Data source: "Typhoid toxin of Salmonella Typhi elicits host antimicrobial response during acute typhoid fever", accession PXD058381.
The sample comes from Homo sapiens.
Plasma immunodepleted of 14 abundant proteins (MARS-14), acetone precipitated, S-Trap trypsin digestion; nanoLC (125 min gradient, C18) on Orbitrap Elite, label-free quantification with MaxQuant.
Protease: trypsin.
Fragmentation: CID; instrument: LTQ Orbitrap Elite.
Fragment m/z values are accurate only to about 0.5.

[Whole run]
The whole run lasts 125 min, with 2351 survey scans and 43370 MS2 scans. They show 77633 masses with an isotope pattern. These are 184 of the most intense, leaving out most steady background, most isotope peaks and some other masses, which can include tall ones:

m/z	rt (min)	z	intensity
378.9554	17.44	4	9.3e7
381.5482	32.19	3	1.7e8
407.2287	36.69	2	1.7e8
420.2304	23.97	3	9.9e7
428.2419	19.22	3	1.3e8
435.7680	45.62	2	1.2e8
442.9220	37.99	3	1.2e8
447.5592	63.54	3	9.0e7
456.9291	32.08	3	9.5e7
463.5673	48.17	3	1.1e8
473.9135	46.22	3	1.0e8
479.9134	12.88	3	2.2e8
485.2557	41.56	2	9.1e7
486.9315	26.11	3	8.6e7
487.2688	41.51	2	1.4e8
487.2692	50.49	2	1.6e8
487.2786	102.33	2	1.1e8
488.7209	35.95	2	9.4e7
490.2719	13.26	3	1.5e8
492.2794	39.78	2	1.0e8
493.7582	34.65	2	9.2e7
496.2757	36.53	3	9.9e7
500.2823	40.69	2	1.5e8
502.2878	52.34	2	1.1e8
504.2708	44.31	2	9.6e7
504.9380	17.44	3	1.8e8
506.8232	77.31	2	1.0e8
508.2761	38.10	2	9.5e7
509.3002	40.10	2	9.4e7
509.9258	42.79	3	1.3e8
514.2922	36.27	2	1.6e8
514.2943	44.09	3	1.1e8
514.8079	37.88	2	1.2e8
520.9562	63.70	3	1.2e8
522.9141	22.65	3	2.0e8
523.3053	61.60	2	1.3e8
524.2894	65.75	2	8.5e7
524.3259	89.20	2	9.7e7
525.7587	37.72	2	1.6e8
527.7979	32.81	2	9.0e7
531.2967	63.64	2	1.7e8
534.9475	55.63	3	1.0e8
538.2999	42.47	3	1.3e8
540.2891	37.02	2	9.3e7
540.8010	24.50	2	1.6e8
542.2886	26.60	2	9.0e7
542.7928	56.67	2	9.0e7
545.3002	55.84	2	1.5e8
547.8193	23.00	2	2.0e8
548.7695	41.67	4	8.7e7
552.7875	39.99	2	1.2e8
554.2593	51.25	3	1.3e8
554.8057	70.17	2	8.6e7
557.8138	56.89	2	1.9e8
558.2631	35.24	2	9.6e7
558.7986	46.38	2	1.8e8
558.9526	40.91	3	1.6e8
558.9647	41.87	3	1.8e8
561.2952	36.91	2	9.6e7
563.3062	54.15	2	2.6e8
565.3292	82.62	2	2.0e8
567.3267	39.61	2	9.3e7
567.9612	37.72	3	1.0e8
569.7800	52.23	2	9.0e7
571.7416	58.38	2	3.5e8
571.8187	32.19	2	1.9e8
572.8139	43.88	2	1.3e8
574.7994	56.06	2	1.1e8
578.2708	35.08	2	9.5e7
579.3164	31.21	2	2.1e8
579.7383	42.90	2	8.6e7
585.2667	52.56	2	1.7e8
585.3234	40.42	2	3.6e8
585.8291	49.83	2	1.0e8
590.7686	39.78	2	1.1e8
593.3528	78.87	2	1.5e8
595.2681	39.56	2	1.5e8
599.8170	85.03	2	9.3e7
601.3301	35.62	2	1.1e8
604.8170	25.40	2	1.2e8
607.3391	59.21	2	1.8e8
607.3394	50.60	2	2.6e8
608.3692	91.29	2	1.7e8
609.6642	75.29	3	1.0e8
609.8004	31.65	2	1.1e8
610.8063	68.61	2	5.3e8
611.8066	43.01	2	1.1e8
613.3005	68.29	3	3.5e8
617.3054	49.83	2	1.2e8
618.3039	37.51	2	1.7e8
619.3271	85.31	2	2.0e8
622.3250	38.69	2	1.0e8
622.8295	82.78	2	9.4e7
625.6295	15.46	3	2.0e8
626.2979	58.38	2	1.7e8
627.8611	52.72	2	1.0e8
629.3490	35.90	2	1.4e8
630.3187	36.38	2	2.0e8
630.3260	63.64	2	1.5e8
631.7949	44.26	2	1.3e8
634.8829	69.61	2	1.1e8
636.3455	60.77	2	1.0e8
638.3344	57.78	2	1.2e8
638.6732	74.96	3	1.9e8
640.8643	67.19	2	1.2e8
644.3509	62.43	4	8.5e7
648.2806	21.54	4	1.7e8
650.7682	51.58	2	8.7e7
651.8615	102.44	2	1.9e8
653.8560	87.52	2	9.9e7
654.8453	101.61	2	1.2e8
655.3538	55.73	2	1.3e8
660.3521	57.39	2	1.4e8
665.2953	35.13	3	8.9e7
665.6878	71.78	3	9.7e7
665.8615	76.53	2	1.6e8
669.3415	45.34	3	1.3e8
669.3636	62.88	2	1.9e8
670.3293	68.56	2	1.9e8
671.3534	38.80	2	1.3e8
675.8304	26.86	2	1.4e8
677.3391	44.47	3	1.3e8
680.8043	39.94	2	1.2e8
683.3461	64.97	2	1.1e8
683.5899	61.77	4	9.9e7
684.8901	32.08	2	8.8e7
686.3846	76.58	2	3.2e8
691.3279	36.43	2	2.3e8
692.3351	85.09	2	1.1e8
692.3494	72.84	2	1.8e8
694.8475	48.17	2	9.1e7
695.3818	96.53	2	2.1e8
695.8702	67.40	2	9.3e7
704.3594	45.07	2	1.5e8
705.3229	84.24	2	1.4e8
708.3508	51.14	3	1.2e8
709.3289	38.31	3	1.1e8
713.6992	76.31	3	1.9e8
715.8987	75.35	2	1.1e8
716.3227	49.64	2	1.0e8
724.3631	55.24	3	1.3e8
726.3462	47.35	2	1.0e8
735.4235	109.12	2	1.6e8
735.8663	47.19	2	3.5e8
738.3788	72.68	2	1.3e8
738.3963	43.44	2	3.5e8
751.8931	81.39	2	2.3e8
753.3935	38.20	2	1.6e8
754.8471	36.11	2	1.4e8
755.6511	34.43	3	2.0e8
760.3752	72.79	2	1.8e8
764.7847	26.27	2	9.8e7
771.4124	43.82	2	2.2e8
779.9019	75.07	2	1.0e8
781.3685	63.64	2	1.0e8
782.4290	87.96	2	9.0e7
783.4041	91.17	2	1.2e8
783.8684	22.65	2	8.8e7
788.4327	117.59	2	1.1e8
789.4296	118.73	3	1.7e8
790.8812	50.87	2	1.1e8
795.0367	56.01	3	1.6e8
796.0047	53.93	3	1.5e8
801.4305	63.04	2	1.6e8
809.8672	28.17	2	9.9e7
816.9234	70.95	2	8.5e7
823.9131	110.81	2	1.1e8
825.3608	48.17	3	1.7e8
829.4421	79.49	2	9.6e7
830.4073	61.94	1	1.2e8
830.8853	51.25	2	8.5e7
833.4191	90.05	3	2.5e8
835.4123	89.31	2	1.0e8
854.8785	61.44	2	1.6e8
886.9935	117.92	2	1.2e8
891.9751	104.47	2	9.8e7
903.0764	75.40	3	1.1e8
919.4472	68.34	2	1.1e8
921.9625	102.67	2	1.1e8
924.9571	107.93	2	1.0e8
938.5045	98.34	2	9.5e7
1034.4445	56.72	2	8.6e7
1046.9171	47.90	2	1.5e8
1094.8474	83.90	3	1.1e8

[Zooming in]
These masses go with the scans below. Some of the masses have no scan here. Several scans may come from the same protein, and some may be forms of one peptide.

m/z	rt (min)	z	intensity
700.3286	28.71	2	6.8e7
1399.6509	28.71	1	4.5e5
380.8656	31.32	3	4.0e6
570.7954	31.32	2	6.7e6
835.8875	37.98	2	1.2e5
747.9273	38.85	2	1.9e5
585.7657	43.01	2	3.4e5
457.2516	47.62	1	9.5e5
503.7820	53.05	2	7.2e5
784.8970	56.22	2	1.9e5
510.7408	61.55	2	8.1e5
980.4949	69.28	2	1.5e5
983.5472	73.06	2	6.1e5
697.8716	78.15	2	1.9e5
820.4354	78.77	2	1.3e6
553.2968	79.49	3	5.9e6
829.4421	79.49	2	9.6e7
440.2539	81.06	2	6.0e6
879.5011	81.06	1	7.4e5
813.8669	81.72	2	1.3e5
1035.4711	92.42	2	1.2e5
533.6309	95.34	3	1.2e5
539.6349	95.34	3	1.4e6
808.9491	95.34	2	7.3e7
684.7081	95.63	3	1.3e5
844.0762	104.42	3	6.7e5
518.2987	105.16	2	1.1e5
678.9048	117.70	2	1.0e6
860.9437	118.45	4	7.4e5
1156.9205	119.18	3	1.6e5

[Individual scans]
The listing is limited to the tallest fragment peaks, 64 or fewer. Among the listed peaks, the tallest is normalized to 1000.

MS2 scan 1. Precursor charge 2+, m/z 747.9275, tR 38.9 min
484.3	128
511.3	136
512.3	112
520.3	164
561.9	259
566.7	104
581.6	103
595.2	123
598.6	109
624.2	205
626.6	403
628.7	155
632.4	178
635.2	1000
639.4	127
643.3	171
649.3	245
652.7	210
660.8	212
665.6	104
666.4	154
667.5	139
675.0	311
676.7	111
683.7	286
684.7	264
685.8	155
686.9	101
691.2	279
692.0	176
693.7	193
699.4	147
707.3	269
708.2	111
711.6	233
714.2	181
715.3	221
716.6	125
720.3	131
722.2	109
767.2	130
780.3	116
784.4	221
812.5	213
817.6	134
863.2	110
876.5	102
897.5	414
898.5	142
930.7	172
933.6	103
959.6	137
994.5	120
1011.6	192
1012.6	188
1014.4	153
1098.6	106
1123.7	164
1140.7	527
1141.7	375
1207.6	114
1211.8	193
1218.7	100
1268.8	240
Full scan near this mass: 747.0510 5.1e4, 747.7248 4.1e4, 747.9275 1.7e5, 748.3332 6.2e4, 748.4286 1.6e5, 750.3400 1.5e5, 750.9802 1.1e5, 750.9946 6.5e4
Peak annotations:
mz,ion
511.3,y4
784.4,y6
897.5,y7
1011.6,y8
1140.7,y9
1268.8,y10
635.2,y10^2
484.3,b4
598.6,b5
1211.8,b10
675.0,b11^2
898.5,y7 M+1
1141.7,y9 M+1
Call: LLKENLC(+57.02)LNLHK, almost certain, 99%
Source protein: Apolipoprotein B-100 (APOB, P04114)

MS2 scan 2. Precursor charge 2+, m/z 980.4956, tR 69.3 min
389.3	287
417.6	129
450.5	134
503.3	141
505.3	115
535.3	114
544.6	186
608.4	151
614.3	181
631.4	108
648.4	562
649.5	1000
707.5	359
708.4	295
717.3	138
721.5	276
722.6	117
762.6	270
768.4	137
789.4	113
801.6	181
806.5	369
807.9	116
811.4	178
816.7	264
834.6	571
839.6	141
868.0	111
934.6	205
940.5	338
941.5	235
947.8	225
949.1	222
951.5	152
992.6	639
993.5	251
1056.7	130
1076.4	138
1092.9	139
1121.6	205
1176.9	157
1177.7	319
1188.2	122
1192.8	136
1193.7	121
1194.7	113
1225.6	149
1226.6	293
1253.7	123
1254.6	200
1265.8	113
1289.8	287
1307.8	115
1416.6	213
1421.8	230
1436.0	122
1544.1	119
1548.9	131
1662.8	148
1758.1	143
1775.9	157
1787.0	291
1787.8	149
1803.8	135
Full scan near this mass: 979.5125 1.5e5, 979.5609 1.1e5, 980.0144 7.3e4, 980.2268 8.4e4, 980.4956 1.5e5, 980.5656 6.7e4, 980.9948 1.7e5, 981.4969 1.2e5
Peak annotations:
mz,ion
707.5,y6
806.5,y7
992.6,y8
1121.6,y9
1548.9,y13
1775.9,y15
768.4,b6
839.6,b7
1253.7,b10
1416.6,b11
801.6,b13^2
789.4,y7-NH3
951.5,b8-NH3
811.4,a7
940.5,a8
993.5,y8 M+1
Call: (+27.99)-RNLQNNAEWVYQGAIR, more likely than not, 80%; or another sequence or form, less likely, 20%
Source protein: Apolipoprotein B-100 (APOB, P04114), if the peptide is right

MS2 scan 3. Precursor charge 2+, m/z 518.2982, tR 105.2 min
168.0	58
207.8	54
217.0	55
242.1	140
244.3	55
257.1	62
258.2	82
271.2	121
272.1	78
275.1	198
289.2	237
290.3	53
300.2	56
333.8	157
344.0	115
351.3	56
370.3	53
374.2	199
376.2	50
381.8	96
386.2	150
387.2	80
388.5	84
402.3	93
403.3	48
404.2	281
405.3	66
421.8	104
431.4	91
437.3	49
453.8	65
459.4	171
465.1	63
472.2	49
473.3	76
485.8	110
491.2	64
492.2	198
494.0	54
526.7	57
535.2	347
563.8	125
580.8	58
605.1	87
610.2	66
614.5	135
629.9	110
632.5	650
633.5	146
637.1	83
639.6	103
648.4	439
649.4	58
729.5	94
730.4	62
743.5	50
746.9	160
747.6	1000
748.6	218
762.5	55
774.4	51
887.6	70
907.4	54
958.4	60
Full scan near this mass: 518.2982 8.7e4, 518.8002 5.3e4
Peak annotations:
mz,ion
275.1,y2
388.5,y3
632.5,y5
747.6,y6
374.2,y6^2
289.2,b2
404.2,b3
535.2,b4
648.4,b5
258.2,y2-NH3
370.3,y3-H2O
729.5,y6-H2O
271.2,b2-H2O
386.2,b3-H2O
743.5,b6-H2O
376.2,a3
405.3,b3 M+1
633.5,y5 M+1
649.4,b5 M+1
748.6,y6 M+1
Call: (+27.99)-FLDMLIKK, more likely than not, 80%; or another sequence or form, less likely, 20%
Source protein: Apolipoprotein B-100 (APOB, P04114), if the peptide is right

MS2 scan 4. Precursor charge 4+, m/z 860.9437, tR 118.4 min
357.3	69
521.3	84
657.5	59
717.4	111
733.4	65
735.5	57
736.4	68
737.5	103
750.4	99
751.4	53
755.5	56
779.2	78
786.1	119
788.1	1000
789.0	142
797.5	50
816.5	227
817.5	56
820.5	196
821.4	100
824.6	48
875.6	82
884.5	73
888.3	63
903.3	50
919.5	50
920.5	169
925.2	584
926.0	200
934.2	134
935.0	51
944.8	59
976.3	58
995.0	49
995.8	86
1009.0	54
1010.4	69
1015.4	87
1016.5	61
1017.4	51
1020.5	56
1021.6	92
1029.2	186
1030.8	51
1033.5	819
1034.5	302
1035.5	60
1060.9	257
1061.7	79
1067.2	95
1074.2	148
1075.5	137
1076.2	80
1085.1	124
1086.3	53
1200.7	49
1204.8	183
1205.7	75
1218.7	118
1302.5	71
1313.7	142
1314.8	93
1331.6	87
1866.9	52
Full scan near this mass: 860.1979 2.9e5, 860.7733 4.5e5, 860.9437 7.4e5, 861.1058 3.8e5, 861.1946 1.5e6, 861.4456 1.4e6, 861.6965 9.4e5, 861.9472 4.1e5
Peak annotations:
mz,ion
357.3,y3
733.4,y6
820.5,y7
919.5,y8
1020.5,y9
788.1,y14^2
888.3,y16^2
944.8,y17^2
1009.0,y18^2
1204.8,y21^2
920.5,b8
1033.5,b9
884.5,b15^2
1866.9,b16
934.2,b16^2
1331.6,y12-NH3
903.3,b8-NH3
1015.4,b9-H2O
875.6,b15-H2O^2
925.2,b16-H2O^2
821.4,y7 M+1
1034.5,b9 M+1
Call: YSQPEDSLIPFFEITVPESQLTVSQFTLPK, highly likely, 90%
Source protein: Apolipoprotein B-100 (APOB, P04114)

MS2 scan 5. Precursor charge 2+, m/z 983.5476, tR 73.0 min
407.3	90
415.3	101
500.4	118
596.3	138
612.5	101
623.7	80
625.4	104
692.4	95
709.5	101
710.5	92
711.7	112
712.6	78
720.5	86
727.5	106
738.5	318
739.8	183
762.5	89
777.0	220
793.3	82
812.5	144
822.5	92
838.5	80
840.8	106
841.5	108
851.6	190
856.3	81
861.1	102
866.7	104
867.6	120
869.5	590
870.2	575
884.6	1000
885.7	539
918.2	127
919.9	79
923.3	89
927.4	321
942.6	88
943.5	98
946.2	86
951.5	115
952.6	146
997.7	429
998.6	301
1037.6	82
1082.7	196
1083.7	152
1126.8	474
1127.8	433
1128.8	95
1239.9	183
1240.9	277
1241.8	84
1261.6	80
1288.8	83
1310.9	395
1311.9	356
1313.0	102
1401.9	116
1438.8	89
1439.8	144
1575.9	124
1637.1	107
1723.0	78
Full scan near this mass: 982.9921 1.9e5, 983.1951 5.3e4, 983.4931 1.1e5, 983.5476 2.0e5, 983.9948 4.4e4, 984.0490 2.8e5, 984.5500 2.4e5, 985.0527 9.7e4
Peak annotations:
mz,ion
884.6,y8
997.7,y9
1126.8,y10
1239.9,y11
1310.9,y12
1439.8,y13
720.5,y13^2
777.0,y14^2
841.5,y15^2
870.2,y16^2
927.4,y17^2
727.5,b7
1082.7,b10
867.6,y8-NH3
711.7,y13-H2O^2
709.5,b7-H2O
822.5,b8-H2O
951.5,b9-H2O
952.6,b9-NH3
812.5,a8
885.7,y8 M+1
998.6,y9 M+1
1083.7,b10 M+1
1311.9,y12 M+1
Call: LNGEIQ(+0.98)ALELPQKAEALK, about even, 55%; or LN(+0.98)GEIQALELPQKAEALK, about even, 40%
The doubt is over which residue is modified.
Source protein: Apolipoprotein B-100 (APOB, P04114)

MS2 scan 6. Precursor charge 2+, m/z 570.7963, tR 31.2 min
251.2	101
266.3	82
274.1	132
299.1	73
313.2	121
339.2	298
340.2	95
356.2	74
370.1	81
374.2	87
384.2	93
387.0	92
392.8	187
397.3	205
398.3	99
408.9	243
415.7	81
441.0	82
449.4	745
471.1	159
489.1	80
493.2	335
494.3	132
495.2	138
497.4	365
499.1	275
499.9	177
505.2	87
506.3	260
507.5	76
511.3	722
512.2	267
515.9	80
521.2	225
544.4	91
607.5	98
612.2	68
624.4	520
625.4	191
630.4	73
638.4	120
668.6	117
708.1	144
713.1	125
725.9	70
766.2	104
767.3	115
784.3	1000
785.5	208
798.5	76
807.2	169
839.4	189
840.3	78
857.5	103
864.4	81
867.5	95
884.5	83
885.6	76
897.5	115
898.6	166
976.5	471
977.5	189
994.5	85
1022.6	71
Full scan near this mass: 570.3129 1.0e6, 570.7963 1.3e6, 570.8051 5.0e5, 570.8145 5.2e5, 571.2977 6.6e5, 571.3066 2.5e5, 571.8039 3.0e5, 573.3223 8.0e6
Relative to scan 1, the neutral mass is about 354.26 Da lighter. Shared peaks include that scan's y4, y6 and y7. Moved by the same mass: scan 1's b10 to 857.5 (b7 here).
Peak annotations:
mz,ion
397.3,y3
511.3,y4
624.4,y5
784.3,y6
392.8,y6^2
897.5,y7
449.4,y7^2
506.3,y8^2
630.4,b5
857.5,b7
266.3,y2-H2O
339.2,b3-H2O
612.2,b5-H2O
839.4,b7-H2O
976.5,b8-H2O
994.5,b8 or y8-NH3
512.2,y4 M+1
625.4,y5 M+1
785.5,y6 M+1
977.5,b8-H2O M+1
Call: ENLC(+57.02)LNLHK, almost certain, 99%
Source protein: Apolipoprotein B-100 (APOB, P04114)

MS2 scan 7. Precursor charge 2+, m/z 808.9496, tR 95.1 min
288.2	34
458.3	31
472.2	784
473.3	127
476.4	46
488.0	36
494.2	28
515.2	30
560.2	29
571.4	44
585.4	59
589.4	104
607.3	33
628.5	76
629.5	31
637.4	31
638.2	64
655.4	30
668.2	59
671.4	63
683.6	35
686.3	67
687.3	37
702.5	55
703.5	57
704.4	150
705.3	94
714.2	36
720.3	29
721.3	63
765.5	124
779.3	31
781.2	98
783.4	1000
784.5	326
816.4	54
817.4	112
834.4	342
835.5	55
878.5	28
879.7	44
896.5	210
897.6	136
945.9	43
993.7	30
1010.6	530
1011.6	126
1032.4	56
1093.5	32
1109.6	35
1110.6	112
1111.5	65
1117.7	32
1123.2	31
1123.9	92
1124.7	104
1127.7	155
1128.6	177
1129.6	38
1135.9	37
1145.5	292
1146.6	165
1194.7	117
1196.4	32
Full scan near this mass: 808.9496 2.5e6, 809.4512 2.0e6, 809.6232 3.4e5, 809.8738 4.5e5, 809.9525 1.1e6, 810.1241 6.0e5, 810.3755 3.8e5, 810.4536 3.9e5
Peak annotations:
mz,ion
472.2,y4
585.4,y5
686.3,y6
783.4,y7
896.5,y8
1010.6,y9
1194.7,y11
671.4,y12^2
494.2,b5
607.3,b6
721.3,b7
834.4,b8
1032.4,b10
1145.5,b11
765.5,y7-H2O
878.5,y8-H2O
703.5,b7-H2O
816.4,b8-H2O
817.4,b8-NH3
1127.7,b11-H2O
1128.6,b11-NH3
473.3,y4 M+1
687.3,y6 M+1
784.5,y7 M+1
835.5,b8 M+1
897.6,y8 M+1
1011.6,y9 M+1
1129.6,b11-NH3 M+1
1146.6,b11 M+1
Call: TSSFALNLPTLPEVK, almost certain, 99%
Source protein: Apolipoprotein B-100 (APOB, P04114)

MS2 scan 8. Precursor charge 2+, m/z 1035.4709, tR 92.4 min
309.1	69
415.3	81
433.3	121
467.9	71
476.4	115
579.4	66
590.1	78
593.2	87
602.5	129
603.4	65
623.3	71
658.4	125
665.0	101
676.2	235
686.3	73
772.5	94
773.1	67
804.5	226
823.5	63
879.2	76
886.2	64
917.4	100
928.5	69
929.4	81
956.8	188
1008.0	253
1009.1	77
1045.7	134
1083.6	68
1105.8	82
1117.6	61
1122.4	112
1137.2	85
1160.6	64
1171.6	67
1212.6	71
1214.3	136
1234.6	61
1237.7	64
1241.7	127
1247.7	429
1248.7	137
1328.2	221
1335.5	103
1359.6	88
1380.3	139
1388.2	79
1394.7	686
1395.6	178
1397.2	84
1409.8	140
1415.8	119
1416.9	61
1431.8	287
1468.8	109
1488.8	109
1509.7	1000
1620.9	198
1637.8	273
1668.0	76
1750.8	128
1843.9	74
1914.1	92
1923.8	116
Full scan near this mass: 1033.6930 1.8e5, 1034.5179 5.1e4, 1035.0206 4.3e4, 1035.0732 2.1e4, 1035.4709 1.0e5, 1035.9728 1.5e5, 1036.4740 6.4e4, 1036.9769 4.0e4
Peak annotations:
mz,ion
602.5,y4
804.5,y6
917.4,y7
1045.7,y8
1160.6,y9
1247.7,y10
1394.7,y11
1509.7,y12
1637.8,y13
1750.8,y14
433.3,b3
676.2,b5
823.5,b6
1468.8,b12
1923.8,b15
1620.9,y13-NH3
415.3,b3-H2O
658.4,b5-H2O
1335.5,b11-H2O
603.4,y4 M+1
1395.6,y11 M+1
Call: (+27.99)-YKLQDFSDQLSDYYEK, more likely than not, 80%; or YK(+27.99)LQDFSDQLSDYYEK, less likely, 10%
The doubt is over which residue is modified.
Source protein: Apolipoprotein B-100 (APOB, P04114)

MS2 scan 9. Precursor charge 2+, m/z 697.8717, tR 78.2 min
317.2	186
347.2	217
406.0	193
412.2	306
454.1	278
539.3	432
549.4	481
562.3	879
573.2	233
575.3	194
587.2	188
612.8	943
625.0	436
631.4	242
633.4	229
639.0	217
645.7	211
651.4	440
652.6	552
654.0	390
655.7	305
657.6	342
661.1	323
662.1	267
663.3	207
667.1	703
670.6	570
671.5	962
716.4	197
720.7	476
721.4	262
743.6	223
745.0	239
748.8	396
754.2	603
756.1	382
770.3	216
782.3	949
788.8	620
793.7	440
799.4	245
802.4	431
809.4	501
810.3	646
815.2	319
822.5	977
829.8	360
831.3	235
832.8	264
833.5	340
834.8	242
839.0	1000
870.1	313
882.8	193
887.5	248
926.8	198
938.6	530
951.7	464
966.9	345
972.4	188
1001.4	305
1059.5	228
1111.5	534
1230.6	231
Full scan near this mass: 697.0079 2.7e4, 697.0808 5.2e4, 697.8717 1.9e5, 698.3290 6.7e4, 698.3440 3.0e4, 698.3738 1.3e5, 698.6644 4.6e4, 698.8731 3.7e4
Peak annotations:
mz,ion
347.2,y3
562.3,y5
822.5,y7
951.7,y8
1111.5,y9
612.8,y10^2
573.2,b5
833.5,b7
1230.6,b11-H2O
Call: AVLC(+57.02)EFISQSIK, almost certain, 99%
Source protein: Apolipoprotein B-100 (APOB, P04114)

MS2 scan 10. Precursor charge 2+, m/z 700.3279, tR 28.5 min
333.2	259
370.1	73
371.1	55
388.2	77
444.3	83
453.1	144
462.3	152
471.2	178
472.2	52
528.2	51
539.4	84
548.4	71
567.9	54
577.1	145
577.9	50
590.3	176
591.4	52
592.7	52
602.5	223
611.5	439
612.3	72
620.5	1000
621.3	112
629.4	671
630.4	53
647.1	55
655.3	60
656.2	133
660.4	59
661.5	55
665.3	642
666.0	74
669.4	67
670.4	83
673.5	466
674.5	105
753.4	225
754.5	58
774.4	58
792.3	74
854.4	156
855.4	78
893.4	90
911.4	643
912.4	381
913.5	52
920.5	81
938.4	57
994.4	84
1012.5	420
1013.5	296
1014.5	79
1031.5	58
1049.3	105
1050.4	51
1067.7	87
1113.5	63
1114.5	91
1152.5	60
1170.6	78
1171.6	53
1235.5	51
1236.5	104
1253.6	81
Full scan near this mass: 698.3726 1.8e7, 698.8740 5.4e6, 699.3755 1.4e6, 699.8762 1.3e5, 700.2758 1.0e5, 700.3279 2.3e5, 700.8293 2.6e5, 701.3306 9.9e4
Peak annotations:
mz,ion
333.2,y2
462.3,y3
590.3,y4
753.4,y5
854.4,y6
911.4,y7
1012.5,y8
1113.5,y9
1170.6,y10
629.4,y11^2
665.3,y12^2
388.2,b5
938.4,b10
1253.6,b12
444.3,y3-H2O
893.4,y7-H2O
994.4,y8-H2O
1152.5,y10-H2O
620.5,y11-H2O^2
370.1,b5-H2O
471.2,b6-H2O
528.2,b7-H2O
792.3,b9-H2O
920.5,b10-H2O
1235.5,b12-H2O
1236.5,b12-NH3
472.2,b6-H2O M+1
591.4,y4 M+1
754.5,y5 M+1
855.4,y6 M+1
912.4,y7 M+1
1013.5,y8 M+1
1171.6,y10 M+1
Call: AASGTTGTYQEWK, almost certain, 99%
Source protein: Apolipoprotein B-100 (APOB, P04114)

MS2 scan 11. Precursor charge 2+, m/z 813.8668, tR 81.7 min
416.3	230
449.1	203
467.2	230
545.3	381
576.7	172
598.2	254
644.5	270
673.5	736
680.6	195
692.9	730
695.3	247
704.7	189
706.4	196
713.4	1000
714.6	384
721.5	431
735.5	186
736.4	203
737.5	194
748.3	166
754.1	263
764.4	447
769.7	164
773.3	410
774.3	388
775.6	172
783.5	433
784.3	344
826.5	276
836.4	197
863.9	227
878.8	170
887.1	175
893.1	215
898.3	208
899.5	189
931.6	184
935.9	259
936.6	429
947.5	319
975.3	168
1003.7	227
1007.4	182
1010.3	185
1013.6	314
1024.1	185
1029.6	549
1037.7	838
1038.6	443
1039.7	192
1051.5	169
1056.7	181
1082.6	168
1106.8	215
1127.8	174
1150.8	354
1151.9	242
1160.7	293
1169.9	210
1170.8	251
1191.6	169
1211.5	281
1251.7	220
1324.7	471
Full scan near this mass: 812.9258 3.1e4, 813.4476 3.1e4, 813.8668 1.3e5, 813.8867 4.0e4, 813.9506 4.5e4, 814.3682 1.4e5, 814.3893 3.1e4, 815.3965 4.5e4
Peak annotations:
mz,ion
416.3,y3
545.3,y4
673.5,y5
1029.6,y8
1160.7,y9
467.2,b3
598.2,b4
713.4,b5
826.5,b6
1082.6,b8
1211.5,b9
1324.7,b10
695.3,b5-H2O
714.6,b5 M+1
Call: (+27.99)-M(+15.99)YQMDIQQELQR, highly likely, 85%; or another sequence or form, less likely, 15%
Source protein: Apolipoprotein B-100 (APOB, P04114)

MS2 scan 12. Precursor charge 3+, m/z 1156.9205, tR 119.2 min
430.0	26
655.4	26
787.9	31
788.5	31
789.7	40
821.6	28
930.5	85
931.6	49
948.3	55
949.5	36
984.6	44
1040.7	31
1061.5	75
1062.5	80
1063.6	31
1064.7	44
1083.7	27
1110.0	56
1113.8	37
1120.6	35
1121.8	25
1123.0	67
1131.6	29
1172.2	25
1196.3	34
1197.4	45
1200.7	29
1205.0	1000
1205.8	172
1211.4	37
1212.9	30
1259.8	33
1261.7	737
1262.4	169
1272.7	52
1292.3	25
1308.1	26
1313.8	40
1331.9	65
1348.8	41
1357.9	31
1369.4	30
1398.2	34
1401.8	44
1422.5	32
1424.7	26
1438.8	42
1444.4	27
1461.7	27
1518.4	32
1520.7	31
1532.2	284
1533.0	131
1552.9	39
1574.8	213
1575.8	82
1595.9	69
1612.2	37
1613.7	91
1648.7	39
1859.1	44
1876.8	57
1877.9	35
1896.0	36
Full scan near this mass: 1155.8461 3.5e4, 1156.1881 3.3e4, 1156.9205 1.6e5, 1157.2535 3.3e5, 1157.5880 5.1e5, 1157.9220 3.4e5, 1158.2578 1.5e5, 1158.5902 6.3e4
Peak annotations:
mz,ion
1261.7,y11
1348.8,y12
1574.8,y14
787.9,y14^2
1205.0,y21^2
1532.2,y27^2
1595.9,y28^2
948.3,b8
1061.5,b9
1613.7,b28^2
930.5,b8-H2O
931.6,b8-H2O M+1
949.5,b8 M+1
1575.8,y14 M+1
Call: (+27.99)-YSQPEDSLIPFFEITVPESQLTVSQFTLPK, less likely, 35%; or another sequence or form, more likely than not, 65%
Source protein: Apolipoprotein B-100 (APOB, P04114), if the peptide is right

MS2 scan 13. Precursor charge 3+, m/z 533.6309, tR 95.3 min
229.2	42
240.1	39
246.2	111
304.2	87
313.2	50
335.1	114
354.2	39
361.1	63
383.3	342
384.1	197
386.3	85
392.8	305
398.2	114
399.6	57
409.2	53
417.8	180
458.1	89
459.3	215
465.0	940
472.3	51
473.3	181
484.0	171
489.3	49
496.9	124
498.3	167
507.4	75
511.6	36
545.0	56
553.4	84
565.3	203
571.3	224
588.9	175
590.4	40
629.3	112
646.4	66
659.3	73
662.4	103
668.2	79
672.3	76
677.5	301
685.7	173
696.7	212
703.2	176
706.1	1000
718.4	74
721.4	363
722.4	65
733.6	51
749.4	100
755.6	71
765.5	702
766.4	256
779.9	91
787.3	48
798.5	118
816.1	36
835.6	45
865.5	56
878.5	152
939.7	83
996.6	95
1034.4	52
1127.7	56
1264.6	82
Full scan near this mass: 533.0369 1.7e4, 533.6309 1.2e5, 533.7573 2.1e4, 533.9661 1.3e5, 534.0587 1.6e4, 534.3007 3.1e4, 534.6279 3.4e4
Compared with scan 7, the neutral mass is about 18.01 Da lighter. Recurring here: that scan's b7 and y4. Moved by the same mass, divided by the ion's charge: scan 7's b11 to 1127.7, y7 to 765.5, y8 to 878.5, y12^2 to 662.4.
Peak annotations:
mz,ion
246.2,y2
472.3,y4
765.5,y7
383.3,y7^2
878.5,y8
496.9,y9^2
553.4,y10^2
588.9,y11^2
662.4,y12^2
706.1,y13^2
749.4,y14^2
304.2,b6^2
721.4,b7
361.1,b7^2
417.8,b8^2
1127.7,b11
677.5,b13^2
229.2,y2-NH3
722.4,b7 M+1
766.4,y7 M+1
Call: TSSFALNLPT(-18.01)LPEVK, highly likely, 90%
Source protein: Apolipoprotein B-100 (APOB, P04114)

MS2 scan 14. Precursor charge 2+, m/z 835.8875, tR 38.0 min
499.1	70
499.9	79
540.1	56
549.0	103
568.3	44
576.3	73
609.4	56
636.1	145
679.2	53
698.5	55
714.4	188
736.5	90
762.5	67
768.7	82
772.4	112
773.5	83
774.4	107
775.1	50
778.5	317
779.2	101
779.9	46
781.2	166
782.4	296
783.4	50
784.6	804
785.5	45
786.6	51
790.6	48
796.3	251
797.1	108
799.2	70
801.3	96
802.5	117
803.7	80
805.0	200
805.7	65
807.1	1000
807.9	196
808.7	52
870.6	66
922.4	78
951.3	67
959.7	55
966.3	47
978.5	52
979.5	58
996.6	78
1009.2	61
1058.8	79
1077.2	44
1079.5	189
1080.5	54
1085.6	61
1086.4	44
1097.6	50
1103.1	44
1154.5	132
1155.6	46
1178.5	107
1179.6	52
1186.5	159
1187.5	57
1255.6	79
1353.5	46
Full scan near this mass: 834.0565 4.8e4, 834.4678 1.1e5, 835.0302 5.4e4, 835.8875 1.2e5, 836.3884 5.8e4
Peak annotations:
mz,ion
576.3,y4
996.6,y7
1097.6,y8
1154.5,y9
1255.6,y10
966.3,b10
978.5,y7-H2O
979.5,y7-NH3
1079.5,y8-H2O
499.1,b6-H2O
1155.6,y9 M+1
Call: (+27.99)-AASGTTGTYQEWKDK, less likely, 35%; or another sequence or form, more likely than not, 65%
Source protein: Apolipoprotein B-100 (APOB, P04114), if the peptide is right

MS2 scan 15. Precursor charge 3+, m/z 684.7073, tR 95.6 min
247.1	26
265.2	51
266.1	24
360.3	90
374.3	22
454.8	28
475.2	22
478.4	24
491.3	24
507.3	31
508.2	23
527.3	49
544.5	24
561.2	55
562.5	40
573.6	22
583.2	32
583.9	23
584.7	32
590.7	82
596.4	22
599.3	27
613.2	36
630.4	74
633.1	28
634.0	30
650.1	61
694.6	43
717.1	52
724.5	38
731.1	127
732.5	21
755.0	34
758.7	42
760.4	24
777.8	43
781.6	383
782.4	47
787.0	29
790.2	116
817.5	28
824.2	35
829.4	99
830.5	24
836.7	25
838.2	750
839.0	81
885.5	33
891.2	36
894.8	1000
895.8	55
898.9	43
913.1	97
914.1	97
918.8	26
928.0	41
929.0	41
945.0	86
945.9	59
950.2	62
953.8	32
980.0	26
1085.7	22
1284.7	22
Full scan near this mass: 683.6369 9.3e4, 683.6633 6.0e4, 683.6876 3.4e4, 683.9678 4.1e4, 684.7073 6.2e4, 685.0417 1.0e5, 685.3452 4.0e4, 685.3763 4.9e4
Peak annotations:
mz,ion
731.1,y12^2
781.6,y13^2
838.2,y14^2
894.8,y15^2
265.2,b2
491.3,b4
790.2,b7
247.1,b2-H2O
360.3,b3-H2O
829.4,y14-H2O^2 or y14-NH3^2
Call: YTIITTPPLKDFSLWEK, almost certain, 99%
Source protein: Apolipoprotein B-100 (APOB, P04114)

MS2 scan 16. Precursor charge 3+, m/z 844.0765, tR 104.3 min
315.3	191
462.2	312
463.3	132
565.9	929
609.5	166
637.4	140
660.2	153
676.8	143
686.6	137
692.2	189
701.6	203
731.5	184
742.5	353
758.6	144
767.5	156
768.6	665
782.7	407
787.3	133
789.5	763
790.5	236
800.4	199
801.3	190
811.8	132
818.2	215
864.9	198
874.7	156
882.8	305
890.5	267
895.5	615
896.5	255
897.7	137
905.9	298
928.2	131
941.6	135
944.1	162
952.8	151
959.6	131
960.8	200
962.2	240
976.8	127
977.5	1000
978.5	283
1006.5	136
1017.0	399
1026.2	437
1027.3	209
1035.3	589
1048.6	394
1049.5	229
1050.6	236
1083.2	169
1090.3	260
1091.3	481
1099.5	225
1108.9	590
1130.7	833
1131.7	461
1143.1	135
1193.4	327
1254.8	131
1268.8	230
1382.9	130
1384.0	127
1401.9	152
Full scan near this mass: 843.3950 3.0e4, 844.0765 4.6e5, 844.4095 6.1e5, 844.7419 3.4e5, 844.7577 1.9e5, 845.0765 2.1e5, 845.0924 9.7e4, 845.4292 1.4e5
Peak annotations:
mz,ion
789.5,y7
890.5,y8
977.5,y9
1048.6,y10
882.8,y16^2
1035.3,y19^2
1108.9,y20^2
315.3,b3
462.2,b4
609.5,b5
767.5,b7
895.5,b8
1268.8,b11
1050.6,b19^2
959.6,y9-H2O
768.6,b14-H2O^2
463.3,b4 M+1
790.5,y7 M+1
896.5,b8 M+1
978.5,y9 M+1
1049.5,y10 M+1
Call: NSLFFSAQPFEITASTNN(+0.98)EGNLK, about even, 40%; or NSLFFSAQPFEITASTN(+0.98)NEGNLK, less likely, 35%; or NSLFFSAQPFEITASTNNEGN(+0.98)LK, less likely, 15%
The doubt is over which residue is modified.
Source protein: Apolipoprotein B-100 (APOB, P04114)

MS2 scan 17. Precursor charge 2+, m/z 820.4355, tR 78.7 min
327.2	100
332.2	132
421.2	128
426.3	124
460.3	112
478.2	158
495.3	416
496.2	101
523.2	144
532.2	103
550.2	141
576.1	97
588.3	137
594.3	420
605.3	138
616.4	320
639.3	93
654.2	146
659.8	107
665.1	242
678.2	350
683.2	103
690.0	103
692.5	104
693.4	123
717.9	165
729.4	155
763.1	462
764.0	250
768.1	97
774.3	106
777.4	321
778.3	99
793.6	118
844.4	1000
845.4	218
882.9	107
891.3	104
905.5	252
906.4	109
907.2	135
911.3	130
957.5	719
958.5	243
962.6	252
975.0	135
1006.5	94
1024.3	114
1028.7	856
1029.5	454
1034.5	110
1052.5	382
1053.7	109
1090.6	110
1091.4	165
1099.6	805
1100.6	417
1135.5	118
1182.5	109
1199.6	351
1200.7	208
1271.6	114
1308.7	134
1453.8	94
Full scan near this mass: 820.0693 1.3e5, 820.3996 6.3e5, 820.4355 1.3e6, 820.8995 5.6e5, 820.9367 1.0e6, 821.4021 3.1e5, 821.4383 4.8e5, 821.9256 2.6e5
Peak annotations:
mz,ion
332.2,y3
616.4,y6
729.4,y7
844.4,y8
957.5,y9
1028.7,y10
1099.6,y11
1453.8,y15
777.4,y16^2
683.2,b8
911.3,b10
1308.7,b14
523.2,b6-H2O
594.3,b7-H2O
1006.5,b11-H2O
845.4,y8 M+1
958.5,y9 M+1
1029.5,y10 M+1
1100.6,y11 M+1
Call: SVSD(-18.01)GIAALDLNAVANK, about even, 45%; or SVS(-18.01)DGIAALDLNAVANK, less likely, 30%; or S(-18.01)VSDGIAALDLNAVANK, less likely, 15%; or another sequence or form, less likely, 10%
The doubt is over which residue is modified.
Source protein: Apolipoprotein B-100 (APOB, P04114)

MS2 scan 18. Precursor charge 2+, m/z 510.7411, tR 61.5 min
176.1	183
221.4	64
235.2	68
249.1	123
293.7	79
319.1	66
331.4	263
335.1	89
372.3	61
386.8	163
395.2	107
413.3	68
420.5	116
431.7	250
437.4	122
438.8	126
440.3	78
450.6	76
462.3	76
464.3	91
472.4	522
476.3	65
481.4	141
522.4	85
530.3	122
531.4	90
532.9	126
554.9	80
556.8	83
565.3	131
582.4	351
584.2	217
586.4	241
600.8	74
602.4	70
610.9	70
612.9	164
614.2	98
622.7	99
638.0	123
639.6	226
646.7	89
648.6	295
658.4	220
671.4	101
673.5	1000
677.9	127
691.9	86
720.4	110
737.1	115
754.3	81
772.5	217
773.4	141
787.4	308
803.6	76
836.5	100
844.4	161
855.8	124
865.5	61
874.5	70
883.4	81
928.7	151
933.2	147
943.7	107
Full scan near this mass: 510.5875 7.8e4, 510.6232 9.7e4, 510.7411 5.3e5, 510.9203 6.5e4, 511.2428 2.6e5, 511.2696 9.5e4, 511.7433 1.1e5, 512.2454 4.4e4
Peak annotations:
mz,ion
472.4,y4
658.4,y6
772.5,y7
386.8,y7^2
437.4,y8^2
249.1,b2
420.5,b4
787.4,b7
874.5,b8
221.4,a2
773.4,y7 M+1
Call: FTNGEHTSK, almost certain, 99%
Source protein: Apolipoprotein B-100 (APOB, P04114)

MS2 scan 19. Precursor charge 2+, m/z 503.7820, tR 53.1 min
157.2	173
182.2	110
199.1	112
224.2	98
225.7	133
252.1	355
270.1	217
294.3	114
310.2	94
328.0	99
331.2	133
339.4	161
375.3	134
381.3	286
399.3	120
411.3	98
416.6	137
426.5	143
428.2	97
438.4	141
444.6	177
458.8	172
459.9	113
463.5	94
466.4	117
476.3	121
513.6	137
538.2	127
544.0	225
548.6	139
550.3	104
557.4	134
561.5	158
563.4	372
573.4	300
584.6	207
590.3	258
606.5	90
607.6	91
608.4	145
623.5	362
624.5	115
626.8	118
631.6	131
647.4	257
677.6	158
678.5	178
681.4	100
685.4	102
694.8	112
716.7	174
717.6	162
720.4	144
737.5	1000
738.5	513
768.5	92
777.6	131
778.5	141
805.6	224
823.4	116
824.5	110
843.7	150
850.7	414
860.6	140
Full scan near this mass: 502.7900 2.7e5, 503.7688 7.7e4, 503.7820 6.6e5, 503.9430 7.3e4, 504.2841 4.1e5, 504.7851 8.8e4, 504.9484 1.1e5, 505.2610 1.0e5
Peak annotations:
mz,ion
294.3,y2
381.3,y3
623.5,y5
737.5,y6
850.7,y7
157.2,b1
860.6,b7
608.4,b5-H2O
624.5,y5 M+1
738.5,y6 M+1
Call: (+27.99)-KLNELSFK, highly likely, 85%; or another sequence or form, less likely, 15%
Source protein: Apolipoprotein B-100 (APOB, P04114)

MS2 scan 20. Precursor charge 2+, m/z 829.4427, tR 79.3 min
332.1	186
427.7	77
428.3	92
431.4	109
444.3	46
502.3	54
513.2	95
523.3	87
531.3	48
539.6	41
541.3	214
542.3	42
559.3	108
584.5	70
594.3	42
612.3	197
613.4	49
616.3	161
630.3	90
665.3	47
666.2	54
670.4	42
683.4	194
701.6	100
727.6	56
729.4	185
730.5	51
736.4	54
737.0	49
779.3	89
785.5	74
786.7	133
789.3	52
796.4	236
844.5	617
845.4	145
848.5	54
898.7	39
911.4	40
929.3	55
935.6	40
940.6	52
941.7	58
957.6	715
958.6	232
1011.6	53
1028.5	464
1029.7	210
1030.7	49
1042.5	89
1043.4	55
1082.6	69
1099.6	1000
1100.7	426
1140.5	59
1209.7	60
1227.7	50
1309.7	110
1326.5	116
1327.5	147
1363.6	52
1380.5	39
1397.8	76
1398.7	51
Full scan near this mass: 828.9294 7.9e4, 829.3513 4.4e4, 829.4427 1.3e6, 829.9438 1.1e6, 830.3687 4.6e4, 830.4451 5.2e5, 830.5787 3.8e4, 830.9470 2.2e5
Peak annotations:
mz,ion
332.1,y3
431.4,y4
502.3,y5
616.3,y6
729.4,y7
844.5,y8
957.6,y9
1028.5,y10
1099.6,y11
736.4,y15^2
559.3,b6
630.3,b7
929.3,b10
1042.5,b11
1227.7,b13
1326.5,b14
1397.8,b15
940.6,y9-NH3
1011.6,y10-NH3
1082.6,y11-NH3
428.3,b5-H2O
541.3,b6-H2O
612.3,b7-H2O
683.4,b8-H2O
796.4,b9-H2O
911.4,b10-H2O
1209.7,b13-H2O
1309.7,b14-NH3
531.3,a6
542.3,b6-H2O M+1
613.4,b7-H2O M+1
730.5,y7 M+1
845.4,y8 M+1
958.6,y9 M+1
1029.7,y10 M+1
1043.4,b11 M+1
1100.7,y11 M+1
1398.7,b15 M+1
Call: SVSDGIAALDLNAVANK, almost certain, 99%
Source protein: Apolipoprotein B-100 (APOB, P04114)

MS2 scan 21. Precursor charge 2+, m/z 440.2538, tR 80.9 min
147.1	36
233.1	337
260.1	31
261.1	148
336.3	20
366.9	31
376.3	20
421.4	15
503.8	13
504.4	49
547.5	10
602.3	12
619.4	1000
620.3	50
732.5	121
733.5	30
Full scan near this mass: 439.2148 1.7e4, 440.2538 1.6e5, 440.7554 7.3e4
Peak annotations:
mz,ion
147.1,y1
260.1,y2
504.4,y4
619.4,y5
732.5,y6
366.9,y6^2
261.1,b2
376.3,b3
233.1,a2
Call: FLDMLIK, almost certain, 99%
Source protein: Apolipoprotein B-100 (APOB, P04114)

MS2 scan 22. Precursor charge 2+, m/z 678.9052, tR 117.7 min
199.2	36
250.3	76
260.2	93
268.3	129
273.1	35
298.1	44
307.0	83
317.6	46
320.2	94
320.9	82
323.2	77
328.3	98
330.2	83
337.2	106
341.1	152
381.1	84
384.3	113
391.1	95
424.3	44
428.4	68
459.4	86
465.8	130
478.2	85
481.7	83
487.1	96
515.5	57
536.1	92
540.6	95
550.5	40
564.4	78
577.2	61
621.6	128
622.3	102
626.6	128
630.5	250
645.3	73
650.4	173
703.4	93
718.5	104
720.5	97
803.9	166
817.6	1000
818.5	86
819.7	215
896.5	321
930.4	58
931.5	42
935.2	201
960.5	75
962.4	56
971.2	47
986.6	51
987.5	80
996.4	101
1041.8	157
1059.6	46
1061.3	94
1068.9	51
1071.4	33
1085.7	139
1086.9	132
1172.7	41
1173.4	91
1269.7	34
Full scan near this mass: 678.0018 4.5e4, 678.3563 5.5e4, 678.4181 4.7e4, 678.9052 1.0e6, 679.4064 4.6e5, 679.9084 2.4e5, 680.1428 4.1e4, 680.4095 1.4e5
Peak annotations:
mz,ion
720.5,y6
817.6,y7
465.8,y8^2
1059.6,y9
1172.7,y10
630.5,y11^2
298.1,b3
986.6,b9
1085.7,b10
718.5,b7-H2O
621.6,y5 or y11-H2O^2
818.5,y7 M+1
Call: PSLELPVLHVPR, almost certain, 99%
Source protein: Apolipoprotein B-100 (APOB, P04114)

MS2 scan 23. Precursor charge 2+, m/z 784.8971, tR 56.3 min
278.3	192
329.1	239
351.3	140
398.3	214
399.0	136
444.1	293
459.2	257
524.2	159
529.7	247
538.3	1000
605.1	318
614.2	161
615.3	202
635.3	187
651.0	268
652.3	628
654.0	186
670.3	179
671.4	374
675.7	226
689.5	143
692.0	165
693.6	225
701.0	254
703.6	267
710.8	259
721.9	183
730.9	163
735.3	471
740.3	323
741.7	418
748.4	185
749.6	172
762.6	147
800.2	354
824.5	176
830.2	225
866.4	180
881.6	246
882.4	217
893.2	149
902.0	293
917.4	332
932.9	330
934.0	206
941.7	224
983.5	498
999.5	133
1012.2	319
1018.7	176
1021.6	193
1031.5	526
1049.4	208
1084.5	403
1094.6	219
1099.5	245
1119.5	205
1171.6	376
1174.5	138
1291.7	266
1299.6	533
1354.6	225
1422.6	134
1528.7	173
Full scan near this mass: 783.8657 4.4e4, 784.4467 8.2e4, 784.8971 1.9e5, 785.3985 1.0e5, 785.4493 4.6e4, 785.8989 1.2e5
Peak annotations:
mz,ion
538.3,y4
652.3,y5
983.5,y8
1084.5,y9
1171.6,y10
1299.6,y11
398.3,b3
917.4,b8
1031.5,b9
1291.7,b11
1422.6,b12
635.3,y5-NH3
670.3,b6-NH3
Call: (+27.99)-KLQSTTVMNPYMK, more likely than not, 80%; or K(+27.99)LQSTTVMNPYMK, less likely, 5%; or another sequence or form, less likely, 15%
The doubt is over which residue is modified.
Source protein: Apolipoprotein B-100 (APOB, P04114)

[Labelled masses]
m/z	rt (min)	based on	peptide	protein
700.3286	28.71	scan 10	AASGTTGTYQEWK	APOB
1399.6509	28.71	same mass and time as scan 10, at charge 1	AASGTTGTYQEWK	APOB
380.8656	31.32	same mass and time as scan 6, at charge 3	ENLC(+57.02)LNLHK	APOB
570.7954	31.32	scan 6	ENLC(+57.02)LNLHK	APOB
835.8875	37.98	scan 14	(+27.99)-AASGTTGTYQEWKDK (only a guess)	APOB, if the peptide is right
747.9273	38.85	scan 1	LLKENLC(+57.02)LNLHK	APOB
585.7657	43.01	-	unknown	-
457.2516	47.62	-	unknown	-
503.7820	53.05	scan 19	(+27.99)-KLNELSFK	APOB
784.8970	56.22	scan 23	(+27.99)-KLQSTTVMNPYMK (site uncertain)	APOB
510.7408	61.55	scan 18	FTNGEHTSK	APOB
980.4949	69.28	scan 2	(+27.99)-RNLQNNAEWVYQGAIR (uncertain)	APOB, if the peptide is right
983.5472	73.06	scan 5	LNGEIQ(+0.98)ALELPQKAEALK (site uncertain)	APOB
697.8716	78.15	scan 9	AVLC(+57.02)EFISQSIK	APOB
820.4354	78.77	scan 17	SVSD(-18.01)GIAALDLNAVANK (site uncertain)	APOB
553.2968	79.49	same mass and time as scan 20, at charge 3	SVSDGIAALDLNAVANK	APOB
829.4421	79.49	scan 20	SVSDGIAALDLNAVANK	APOB
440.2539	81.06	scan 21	FLDMLIK	APOB
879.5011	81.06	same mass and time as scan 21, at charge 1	FLDMLIK	APOB
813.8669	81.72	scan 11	(+27.99)-M(+15.99)YQMDIQQELQR	APOB
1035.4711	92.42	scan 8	(+27.99)-YKLQDFSDQLSDYYEK (site uncertain)	APOB
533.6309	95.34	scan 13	TSSFALNLPT(-18.01)LPEVK	APOB
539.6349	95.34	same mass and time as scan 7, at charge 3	TSSFALNLPTLPEVK	APOB
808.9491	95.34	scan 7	TSSFALNLPTLPEVK	APOB
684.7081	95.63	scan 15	YTIITTPPLKDFSLWEK	APOB
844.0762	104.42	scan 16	NSLFFSAQPFEITASTNN(+0.98)EGNLK (site uncertain)	APOB
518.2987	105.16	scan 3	(+27.99)-FLDMLIKK (uncertain)	APOB, if the peptide is right
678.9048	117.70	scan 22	PSLELPVLHVPR	APOB
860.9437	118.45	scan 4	YSQPEDSLIPFFEITVPESQLTVSQFTLPK	APOB
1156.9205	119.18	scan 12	(+27.99)-YSQPEDSLIPFFEITVPESQLTVSQFTLPK (only a guess)	APOB, if the peptide is right

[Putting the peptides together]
- Scans 1, 4, 5, 6, 7, 8, 9, 10, 11, 13, 15, 16, 17, 18, 19, 20, 21, 22 and 23: 17 peptides of Apolipoprotein B-100 (APOB, P04114). These scans cover residues 2403-2410, 2419-2425, 2450-2467, 2523-2534, 3035-3057, 3139-3155, 3191-3202, 3300-3311, 3578-3586, 3776-3790, 3800-3846, 4133-4145, 4347-4358, 4497-4512 and 4541-4553 of its 4563 residues. Scans 2, 3, 12 and 14 may belong here too.